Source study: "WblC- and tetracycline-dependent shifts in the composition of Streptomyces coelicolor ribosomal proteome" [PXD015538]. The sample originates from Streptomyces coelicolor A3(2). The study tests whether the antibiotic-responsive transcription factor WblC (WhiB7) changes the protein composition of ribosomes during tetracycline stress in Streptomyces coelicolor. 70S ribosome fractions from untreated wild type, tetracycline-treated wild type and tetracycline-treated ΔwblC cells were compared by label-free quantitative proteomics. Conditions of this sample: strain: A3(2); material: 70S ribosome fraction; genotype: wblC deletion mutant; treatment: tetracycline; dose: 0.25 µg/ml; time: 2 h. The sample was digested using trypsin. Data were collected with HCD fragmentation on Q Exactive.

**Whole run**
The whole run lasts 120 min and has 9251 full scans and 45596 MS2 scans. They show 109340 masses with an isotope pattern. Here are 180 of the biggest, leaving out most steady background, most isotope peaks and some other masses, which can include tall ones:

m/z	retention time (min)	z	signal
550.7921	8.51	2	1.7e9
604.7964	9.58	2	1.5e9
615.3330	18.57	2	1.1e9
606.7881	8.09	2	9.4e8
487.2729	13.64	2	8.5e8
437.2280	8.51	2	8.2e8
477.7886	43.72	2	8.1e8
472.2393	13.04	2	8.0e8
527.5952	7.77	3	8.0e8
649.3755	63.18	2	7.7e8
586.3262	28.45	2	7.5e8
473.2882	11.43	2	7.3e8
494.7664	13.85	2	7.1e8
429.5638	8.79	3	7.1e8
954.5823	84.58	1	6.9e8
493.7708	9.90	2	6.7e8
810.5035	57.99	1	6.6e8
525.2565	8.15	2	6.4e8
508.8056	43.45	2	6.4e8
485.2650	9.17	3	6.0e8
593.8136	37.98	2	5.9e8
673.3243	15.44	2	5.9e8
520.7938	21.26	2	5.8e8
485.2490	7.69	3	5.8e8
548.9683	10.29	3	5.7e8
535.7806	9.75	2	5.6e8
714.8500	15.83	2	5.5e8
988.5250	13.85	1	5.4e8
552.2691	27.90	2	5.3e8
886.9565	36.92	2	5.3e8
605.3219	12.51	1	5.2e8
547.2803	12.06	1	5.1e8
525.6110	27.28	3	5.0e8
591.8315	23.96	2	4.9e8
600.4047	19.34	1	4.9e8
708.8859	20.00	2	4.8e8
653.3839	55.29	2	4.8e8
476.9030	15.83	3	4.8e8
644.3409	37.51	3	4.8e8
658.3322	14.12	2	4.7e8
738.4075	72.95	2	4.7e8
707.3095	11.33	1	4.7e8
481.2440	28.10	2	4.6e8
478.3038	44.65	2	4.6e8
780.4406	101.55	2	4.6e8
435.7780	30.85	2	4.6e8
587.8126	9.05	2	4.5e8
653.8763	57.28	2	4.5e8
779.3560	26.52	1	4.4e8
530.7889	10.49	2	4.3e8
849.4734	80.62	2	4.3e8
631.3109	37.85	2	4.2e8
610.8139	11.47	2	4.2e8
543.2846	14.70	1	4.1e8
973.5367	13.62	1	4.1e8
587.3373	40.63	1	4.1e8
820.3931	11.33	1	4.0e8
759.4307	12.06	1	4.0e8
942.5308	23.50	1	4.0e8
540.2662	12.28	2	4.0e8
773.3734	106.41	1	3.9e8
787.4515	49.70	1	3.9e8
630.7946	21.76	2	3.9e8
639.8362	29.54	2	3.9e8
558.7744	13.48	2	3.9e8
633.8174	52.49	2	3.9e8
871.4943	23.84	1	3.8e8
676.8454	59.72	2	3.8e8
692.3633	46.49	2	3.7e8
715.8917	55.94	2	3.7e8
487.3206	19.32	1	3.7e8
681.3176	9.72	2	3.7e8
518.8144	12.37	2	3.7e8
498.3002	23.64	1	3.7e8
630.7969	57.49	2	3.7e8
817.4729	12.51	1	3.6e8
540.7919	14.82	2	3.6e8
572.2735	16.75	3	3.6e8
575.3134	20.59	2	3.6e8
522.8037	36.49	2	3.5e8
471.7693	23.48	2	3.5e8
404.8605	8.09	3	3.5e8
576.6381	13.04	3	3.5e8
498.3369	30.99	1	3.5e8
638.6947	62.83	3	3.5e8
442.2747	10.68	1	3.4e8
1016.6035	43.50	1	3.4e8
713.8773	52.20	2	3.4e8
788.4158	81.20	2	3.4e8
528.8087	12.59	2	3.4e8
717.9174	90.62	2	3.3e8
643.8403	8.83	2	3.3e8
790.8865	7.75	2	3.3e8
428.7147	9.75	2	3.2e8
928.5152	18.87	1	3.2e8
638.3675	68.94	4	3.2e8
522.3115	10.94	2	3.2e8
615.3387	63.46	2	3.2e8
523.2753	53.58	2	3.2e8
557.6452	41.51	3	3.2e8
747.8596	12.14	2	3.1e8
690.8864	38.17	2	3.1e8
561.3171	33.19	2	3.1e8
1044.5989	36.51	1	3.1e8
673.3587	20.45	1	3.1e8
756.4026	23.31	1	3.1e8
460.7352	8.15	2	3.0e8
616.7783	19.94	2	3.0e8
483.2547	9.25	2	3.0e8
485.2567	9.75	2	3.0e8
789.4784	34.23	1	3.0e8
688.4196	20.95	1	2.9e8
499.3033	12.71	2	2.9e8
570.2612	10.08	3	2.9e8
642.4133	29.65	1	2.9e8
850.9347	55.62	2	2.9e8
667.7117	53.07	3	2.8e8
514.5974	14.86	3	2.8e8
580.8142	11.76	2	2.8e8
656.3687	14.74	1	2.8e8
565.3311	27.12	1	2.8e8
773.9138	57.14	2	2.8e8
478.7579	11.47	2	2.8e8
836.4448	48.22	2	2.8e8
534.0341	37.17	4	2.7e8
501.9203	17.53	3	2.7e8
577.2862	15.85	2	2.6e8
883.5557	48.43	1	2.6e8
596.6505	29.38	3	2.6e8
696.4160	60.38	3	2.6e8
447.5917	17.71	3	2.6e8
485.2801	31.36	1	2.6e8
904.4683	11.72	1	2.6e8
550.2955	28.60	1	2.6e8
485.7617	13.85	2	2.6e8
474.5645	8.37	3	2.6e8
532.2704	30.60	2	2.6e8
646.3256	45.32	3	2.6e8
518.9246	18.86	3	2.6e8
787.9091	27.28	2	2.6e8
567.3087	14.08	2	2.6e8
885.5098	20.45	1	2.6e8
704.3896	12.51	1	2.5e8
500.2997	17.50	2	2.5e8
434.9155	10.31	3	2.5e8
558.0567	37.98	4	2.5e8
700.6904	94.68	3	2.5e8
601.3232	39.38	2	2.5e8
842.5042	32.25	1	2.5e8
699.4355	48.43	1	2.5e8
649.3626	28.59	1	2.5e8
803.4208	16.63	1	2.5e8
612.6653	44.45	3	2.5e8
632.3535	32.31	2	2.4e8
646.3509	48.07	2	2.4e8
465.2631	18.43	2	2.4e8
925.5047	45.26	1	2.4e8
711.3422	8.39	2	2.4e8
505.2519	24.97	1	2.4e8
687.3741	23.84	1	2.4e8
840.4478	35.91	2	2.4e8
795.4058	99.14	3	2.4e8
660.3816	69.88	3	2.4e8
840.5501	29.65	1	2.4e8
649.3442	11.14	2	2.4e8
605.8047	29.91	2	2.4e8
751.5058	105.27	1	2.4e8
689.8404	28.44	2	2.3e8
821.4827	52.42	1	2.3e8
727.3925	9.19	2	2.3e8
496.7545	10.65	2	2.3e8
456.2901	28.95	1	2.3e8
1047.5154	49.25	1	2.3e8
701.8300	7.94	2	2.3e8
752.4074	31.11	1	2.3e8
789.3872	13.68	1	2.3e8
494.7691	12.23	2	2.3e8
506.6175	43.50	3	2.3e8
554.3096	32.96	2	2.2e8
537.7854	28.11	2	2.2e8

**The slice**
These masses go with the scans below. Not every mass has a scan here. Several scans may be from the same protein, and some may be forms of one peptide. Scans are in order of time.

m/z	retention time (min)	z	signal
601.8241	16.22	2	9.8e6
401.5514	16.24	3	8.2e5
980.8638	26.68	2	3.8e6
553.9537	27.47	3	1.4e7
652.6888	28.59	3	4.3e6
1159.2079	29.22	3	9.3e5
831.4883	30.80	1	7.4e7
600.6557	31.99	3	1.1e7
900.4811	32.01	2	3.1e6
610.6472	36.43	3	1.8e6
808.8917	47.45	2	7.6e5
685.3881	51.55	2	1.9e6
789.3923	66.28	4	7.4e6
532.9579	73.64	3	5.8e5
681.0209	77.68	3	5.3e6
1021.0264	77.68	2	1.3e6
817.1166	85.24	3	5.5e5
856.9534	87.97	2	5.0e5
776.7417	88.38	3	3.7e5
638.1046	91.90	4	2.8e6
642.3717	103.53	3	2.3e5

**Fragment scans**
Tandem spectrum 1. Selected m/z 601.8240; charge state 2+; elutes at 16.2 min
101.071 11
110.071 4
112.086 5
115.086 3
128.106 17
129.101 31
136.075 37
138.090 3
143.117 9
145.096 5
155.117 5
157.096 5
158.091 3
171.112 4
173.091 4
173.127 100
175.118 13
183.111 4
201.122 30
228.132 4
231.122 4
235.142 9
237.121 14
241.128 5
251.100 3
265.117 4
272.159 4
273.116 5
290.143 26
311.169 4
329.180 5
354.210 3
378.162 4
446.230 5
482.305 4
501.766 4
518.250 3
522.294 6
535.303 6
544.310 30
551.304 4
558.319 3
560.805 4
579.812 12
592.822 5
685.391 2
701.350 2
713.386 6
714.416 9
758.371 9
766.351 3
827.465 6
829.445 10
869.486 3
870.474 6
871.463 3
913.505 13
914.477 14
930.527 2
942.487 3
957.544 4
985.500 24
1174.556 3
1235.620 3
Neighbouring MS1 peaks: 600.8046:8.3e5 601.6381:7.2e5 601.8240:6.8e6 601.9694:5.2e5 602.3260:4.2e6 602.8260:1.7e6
Sequences that fit:
- TVAGVTRIDRD 0.99
Peak annotations:
112.09,immonium R-NH3
129.10,internal-GV-CO
143.12,internal-VA-CO
157.10,internal-GV
171.11,internal-VA
173.13,a2
183.11,b2-H2O
201.12,b2
228.13,internal-VAG
272.16,b3
273.12,y2-NH3
290.14,y2
311.17,b4-H2O
329.18,b4
501.77,y9++
518.25,y4
535.30,b10++
551.30,y10++
592.82,precursor-H2O++
685.39,b7
758.37,y6-NH3
913.51,b9
914.48,y8-NH3
985.50,y9-NH3

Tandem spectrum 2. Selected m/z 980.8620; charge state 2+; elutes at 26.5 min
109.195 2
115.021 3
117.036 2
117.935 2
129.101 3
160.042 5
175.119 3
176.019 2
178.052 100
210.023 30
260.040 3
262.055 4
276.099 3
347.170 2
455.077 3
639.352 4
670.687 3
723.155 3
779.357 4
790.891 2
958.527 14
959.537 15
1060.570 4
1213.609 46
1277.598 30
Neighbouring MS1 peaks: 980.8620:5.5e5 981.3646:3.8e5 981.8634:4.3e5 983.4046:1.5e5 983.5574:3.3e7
Sequences that fit: unassigned

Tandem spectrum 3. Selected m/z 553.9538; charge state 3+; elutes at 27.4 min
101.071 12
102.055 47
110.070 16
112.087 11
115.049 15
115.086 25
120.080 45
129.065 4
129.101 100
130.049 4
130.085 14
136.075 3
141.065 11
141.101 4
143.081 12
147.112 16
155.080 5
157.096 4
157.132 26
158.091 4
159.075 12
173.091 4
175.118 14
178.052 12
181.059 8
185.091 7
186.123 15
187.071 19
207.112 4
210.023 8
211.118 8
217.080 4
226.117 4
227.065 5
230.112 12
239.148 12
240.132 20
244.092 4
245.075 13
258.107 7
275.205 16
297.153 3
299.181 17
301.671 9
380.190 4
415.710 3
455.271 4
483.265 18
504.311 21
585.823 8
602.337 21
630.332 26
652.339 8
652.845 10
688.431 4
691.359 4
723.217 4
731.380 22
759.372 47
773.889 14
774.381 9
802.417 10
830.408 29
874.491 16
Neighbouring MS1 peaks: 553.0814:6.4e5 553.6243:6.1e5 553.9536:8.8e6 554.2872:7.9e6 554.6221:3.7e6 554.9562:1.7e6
Sequences that fit:
- TAETSVPSTALLAGADR 0.40
Peak annotations:
102.06,immonium E
112.09,immonium R-NH3
155.08,b2-H2O
158.09,y1-NH3
173.09,b2
175.12,y1
585.82,y12++

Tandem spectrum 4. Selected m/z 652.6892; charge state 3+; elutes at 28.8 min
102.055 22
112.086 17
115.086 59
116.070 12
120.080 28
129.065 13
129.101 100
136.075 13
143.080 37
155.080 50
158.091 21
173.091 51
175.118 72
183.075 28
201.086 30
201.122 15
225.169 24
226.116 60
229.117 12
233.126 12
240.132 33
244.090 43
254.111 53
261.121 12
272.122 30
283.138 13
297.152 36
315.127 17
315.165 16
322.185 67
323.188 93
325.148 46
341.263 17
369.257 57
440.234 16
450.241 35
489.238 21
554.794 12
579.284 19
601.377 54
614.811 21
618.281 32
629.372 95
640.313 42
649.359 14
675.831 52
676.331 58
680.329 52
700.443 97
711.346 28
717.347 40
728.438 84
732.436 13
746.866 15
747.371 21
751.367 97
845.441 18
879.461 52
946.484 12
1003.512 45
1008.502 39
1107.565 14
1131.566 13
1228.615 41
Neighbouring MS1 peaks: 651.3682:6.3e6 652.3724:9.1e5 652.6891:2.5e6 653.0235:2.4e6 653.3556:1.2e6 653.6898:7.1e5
Sequences that fit:
- RIVPYVPQGTKVEQGER 0.99
Peak annotations:
102.06,immonium E
112.09,immonium R-NH3
136.08,immonium Y
158.09,y1-NH3
175.12,y1
283.14,internal-PQG
315.13,internal-EQG
341.26,a3
369.26,b3
489.24,y4
601.38,a5
614.81,y11++
618.28,y5
629.37,b5
700.44,a6
717.35,y6
728.44,b6
845.44,y7
946.48,y8
1003.51,y9
1131.57,y10
1228.62,y11

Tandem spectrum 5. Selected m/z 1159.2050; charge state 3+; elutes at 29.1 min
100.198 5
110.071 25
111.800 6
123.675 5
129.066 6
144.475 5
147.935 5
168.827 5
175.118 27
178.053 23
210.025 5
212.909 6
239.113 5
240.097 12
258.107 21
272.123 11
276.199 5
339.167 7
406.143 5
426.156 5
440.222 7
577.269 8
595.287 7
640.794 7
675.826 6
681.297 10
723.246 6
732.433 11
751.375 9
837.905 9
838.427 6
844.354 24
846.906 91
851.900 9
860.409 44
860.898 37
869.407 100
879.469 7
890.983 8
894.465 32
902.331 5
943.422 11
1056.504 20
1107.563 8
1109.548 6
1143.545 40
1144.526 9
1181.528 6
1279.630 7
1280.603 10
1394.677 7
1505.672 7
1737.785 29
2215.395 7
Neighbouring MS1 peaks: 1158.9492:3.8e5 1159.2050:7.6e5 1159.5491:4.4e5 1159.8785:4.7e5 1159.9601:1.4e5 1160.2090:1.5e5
Sequences that fit: unidentified

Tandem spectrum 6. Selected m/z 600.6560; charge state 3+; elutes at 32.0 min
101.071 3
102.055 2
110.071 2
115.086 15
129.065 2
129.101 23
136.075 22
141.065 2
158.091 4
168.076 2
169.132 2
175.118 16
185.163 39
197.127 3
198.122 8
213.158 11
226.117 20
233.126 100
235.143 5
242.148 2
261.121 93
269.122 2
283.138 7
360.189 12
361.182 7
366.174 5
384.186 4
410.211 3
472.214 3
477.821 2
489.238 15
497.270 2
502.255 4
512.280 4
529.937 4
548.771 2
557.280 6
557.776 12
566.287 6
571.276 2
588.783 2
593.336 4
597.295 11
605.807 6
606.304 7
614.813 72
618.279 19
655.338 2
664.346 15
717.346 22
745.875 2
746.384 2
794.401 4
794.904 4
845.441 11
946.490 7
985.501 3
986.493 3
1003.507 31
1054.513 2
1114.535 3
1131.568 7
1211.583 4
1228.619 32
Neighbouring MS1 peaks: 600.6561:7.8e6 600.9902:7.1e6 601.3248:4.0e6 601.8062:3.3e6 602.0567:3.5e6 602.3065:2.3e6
Compared with scan 4, this peptide measures about 156.10 Da lighter. Recurring here: that scan's y5, y6, y7, y8, y9, y10, y11 and y11++. Shifted by that mass: scan 4's b3 to 213.16 (b2 here).
Sequences that fit:
- IVPYVPQGTKVEQGER 0.99
Peak annotations:
101.07,immonium Q
102.06,immonium E
136.08,immonium Y
158.09,y1-NH3
169.13,internal-VP-CO
175.12,y1
185.16,a2
197.13,internal-VP
198.12,internal-PQ-CO
213.16,b2
226.12,internal-PQ
233.13,internal-PY-CO
261.12,internal-PY
283.14,internal-PQG
360.19,internal-VPY
361.18,y3
384.19,internal-PQGT
472.21,y4-NH3
489.24,y4
502.26,y9++
512.28,internal-PQGTK
529.94,y14+++
557.28,y10-H2O++
557.78,y10-NH3++
566.29,y10++
605.81,y11-H2O++
606.30,y11-NH3++
614.81,y11++
618.28,y5
655.34,y12-H2O++
664.35,y12++
717.35,y6
745.88,y13++
794.40,y14++
794.90,y14++ iso1
845.44,y7
946.49,y8
985.50,y9-H2O
1003.51,y9
1114.54,y10-NH3
1131.57,y10
1211.58,y11-NH3
1228.62,y11

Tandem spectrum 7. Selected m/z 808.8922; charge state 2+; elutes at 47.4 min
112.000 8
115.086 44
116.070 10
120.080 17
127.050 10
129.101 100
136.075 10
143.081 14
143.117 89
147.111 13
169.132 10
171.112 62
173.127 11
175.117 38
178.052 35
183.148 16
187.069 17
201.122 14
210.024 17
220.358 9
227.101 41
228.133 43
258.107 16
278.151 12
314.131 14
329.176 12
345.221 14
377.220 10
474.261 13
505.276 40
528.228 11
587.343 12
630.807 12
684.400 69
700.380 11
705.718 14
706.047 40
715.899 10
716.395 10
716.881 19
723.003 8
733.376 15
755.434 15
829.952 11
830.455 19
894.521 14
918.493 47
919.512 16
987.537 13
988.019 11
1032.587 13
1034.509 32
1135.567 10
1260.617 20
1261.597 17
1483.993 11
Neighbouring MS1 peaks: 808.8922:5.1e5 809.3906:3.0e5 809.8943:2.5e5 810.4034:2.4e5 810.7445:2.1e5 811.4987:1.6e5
Sequences that fit:
- AVGEPESVDIDGAVMK 0.99
Peak annotations:
129.10,y1-H2O
143.12,a2
147.11,y1
171.11,b2
228.13,b3
278.15,y2
314.13,internal-PES
377.22,y3
505.28,y5
528.23,internal-PESVD
630.81,y12++
733.38,y7
1034.51,y10
1260.62,y12

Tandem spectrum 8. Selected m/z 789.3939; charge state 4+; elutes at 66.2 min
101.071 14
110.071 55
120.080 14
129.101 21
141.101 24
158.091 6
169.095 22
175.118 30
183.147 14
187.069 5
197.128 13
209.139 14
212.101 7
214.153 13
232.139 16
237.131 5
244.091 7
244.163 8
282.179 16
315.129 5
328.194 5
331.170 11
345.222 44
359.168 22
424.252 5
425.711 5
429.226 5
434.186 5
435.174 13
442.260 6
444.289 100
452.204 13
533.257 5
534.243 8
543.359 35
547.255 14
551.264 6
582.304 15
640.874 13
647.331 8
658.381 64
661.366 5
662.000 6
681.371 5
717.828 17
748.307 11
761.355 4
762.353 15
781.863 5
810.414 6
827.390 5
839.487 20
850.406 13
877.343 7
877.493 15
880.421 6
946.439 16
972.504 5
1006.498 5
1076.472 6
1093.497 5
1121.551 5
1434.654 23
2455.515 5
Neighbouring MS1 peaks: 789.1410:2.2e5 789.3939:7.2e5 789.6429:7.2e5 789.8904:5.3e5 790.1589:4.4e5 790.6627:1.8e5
Sequences that fit:
- APLAGTVTSVEHVPGGFVPAFNKESENNER with an M+1 precursor 0.60
Peak annotations:
110.07,immonium H
120.08,immonium F
141.10,a2
158.09,y1-NH3
169.10,b2
175.12,y1
212.10,internal-PGG
282.18,b3
359.17,internal-PGGF
582.30,b12++
717.83,y12++
748.31,y6
877.34,y7
946.44,y17++
1434.65,y12

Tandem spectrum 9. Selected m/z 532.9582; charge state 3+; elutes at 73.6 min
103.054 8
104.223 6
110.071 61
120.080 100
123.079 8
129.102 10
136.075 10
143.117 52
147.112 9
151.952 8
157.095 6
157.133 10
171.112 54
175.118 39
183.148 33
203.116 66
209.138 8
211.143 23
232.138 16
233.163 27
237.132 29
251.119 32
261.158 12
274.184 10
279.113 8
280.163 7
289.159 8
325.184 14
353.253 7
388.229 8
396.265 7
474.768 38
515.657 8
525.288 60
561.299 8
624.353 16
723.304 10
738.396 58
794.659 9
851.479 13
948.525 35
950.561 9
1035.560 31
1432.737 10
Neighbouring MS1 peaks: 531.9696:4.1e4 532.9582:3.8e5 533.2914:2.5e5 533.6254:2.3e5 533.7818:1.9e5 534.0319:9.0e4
Sequences that fit:
- VAIFMSPLNVHVNR 0.99
Peak annotations:
110.07,immonium H
120.08,immonium F
143.12,a2
171.11,b2
175.12,y1
183.15,internal-PL-CO
209.14,internal-VH-CO
211.14,internal-PL
233.16,internal-IF-CO
237.13,internal-VH
251.12,internal-FM-CO
261.16,internal-IF
279.11,internal-FM
289.16,y2
325.18,internal-PLN
388.23,y3
474.77,y8++
525.29,y4
624.35,y5
738.40,y6
851.48,y7
948.53,y8
1035.56,y9

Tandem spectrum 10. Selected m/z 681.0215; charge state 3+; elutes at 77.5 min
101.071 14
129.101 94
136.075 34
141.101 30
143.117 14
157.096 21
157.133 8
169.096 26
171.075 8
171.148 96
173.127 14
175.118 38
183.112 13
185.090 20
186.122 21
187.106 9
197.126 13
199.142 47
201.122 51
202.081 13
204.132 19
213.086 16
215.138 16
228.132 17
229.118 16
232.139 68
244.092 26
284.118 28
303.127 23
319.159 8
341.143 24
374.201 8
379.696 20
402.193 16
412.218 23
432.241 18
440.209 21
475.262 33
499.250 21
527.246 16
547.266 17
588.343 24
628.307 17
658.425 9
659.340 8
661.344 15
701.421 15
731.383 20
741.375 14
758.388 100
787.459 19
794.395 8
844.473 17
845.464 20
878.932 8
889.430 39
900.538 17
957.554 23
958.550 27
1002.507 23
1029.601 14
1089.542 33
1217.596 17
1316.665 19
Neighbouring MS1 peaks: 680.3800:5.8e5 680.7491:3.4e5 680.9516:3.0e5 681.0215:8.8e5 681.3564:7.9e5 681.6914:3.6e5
Sequences that fit:
- VVSPADGVVQSIMPWKDGR 0.99
Peak annotations:
101.07,immonium Q
171.15,a2
175.12,y1
199.14,b2
232.14,y2
244.09,internal-ADG
341.14,internal-PADG
379.70,y6++
440.21,internal-PADGV
475.26,y4
661.34,y5
758.39,y6
794.40,y14++
889.43,y7
1002.51,y8
1089.54,y9
1217.60,y10
1316.67,y11

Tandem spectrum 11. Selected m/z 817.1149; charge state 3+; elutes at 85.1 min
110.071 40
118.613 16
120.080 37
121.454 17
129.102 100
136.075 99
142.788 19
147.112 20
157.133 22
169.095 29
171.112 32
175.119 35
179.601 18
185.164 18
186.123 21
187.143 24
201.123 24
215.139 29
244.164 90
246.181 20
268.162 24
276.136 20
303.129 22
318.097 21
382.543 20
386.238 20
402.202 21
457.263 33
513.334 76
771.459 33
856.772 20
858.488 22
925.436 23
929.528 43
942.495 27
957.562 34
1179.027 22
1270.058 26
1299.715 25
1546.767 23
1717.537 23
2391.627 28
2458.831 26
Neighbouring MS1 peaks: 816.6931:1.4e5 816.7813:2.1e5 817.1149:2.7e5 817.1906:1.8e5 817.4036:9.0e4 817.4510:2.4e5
Sequences that fit:
- LGAEQTSILHVGEGVVSPLSTVVR with an M+1 precursor 0.90
Peak annotations:
110.07,immonium H
171.11,b2
175.12,y1
386.24,y7++
771.46,y7
858.49,y8
957.56,y9
1299.72,y13

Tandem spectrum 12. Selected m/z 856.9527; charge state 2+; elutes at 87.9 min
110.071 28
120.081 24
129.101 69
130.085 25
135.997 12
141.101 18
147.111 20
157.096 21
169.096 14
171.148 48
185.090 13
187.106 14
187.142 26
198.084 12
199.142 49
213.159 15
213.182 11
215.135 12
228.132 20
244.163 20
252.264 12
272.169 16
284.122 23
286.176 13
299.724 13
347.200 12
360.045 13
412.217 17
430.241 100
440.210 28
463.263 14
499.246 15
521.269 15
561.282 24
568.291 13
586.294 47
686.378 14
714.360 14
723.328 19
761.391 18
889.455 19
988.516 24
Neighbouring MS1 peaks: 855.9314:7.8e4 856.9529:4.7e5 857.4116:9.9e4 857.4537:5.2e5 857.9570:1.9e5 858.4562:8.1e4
Against scan 10, the neutral mass is about 328.15 Da lighter. The peaks in common include that scan's b2. Moved by the same mass: scan 10's y4 to 147.11 (y1 here), y6 to 430.24 (y3 here), y7 to 561.28 (y4 here), y9 to 761.39 (y6 here), y10 to 889.46 (y7 here).
Sequences that fit:
- VVSPADGVVQSIMPWK 0.99
Peak annotations:
129.10,y1-H2O
130.09,y1-NH3
147.11,y1
171.15,a2
199.14,b2
284.12,internal-PAD
286.18,b3
430.24,y3
440.21,internal-PADGV
561.28,y4
714.36,y13++
761.39,y6
889.46,y7
988.52,y8

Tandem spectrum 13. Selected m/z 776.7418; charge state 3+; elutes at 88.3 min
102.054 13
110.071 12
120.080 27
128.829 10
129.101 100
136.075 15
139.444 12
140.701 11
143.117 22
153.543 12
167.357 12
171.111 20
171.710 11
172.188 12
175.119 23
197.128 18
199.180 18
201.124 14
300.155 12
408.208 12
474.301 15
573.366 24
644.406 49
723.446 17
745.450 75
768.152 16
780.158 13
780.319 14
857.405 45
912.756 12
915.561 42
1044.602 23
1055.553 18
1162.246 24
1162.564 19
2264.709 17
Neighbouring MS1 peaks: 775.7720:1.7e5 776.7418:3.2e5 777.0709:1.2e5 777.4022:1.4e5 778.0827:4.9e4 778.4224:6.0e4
Sequences that fit:
- VAEDDIVKDDALEGLTAVVTVR 0.90
Peak annotations:
102.05,immonium E
143.12,a2
171.11,b2
175.12,y1
300.16,b3
474.30,y4
573.37,y5
644.41,y6
745.45,y7
915.56,y9
1044.60,y10

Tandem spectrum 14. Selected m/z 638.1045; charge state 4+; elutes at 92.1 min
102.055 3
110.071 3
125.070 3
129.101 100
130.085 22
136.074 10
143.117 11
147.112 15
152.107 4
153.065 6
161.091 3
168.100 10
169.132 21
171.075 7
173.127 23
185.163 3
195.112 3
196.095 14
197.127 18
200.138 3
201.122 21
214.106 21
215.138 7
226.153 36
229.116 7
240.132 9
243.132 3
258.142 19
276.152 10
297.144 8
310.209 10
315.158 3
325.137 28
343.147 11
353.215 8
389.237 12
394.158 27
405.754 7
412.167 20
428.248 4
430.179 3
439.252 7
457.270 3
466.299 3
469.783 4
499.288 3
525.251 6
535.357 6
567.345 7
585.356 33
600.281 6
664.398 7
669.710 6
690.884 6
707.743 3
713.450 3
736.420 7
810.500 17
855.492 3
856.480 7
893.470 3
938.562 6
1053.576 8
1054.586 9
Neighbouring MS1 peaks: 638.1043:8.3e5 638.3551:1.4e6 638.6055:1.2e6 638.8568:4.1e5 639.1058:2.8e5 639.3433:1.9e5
Sequences that fit: no confident match

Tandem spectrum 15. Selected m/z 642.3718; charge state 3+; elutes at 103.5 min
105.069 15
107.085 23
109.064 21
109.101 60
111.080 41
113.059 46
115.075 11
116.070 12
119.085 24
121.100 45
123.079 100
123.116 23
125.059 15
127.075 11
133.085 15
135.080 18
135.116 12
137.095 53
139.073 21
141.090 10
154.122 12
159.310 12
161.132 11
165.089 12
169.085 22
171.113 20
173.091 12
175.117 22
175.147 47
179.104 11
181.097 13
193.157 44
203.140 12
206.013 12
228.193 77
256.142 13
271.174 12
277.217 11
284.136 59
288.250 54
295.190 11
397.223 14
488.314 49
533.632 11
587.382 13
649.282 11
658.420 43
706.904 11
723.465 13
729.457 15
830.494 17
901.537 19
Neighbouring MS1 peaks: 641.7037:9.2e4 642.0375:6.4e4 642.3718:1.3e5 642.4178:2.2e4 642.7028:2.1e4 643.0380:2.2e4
Sequences that fit:
- GASPWLLPTVATAAVSLLR with an M+2 precursor 0.90
Peak annotations:
175.12,y1
271.17,y2-NH3
488.31,y4
587.38,y5
658.42,y6
729.46,y7
830.49,y8
901.54,y9

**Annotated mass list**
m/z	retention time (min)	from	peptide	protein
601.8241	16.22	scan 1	TVAGVTRIDRD	psd
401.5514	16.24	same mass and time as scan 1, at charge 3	TVAGVTRIDRD	psd
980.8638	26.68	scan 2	unassigned	-
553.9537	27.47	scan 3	TAETSVPSTALLAGADR (only a guess)	DNA topoisomerase (ATP-hydrolyzing) (O69998), if the peptide is right
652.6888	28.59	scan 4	RIVPYVPQGTKVEQGER	psd
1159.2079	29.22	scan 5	unassigned	-
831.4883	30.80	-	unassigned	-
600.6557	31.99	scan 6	IVPYVPQGTKVEQGER	psd
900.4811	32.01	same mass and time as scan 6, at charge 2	IVPYVPQGTKVEQGER	psd
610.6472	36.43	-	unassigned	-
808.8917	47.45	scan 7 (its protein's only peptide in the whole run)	AVGEPESVDIDGAVMK	Membrane protein (Q8CJZ0) (rests on one peptide)
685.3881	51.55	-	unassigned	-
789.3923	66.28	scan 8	APLAGTVTSVEHVPGGFVPAFNKESENNER with an M+1 precursor (uncertain)	psd, if the peptide is right
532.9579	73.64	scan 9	VAIFMSPLNVHVNR	psd
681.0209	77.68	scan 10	VVSPADGVVQSIMPWKDGR	psd
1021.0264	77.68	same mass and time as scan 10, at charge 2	VVSPADGVVQSIMPWKDGR	psd
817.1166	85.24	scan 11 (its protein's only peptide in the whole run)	LGAEQTSILHVGEGVVSPLSTVVR with an M+1 precursor	rsmG (rests on one peptide)
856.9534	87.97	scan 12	VVSPADGVVQSIMPWK	psd
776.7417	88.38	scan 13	VAEDDIVKDDALEGLTAVVTVR	DNA topoisomerase (ATP-hydrolyzing) (O69998)
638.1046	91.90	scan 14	unassigned	-
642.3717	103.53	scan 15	GASPWLLPTVATAAVSLLR with an M+2 precursor	psd

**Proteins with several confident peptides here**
- Scans 1, 4, 6, 9, 10, 12 and 15: 7 peptides of Phosphatidylserine decarboxylase proenzyme (psd, Q9ZBK6). These scans cover residues 21-39, 76-94, 97-110, 164-180 and 208-218 of its 218 residues. Scan 8 may belong here too.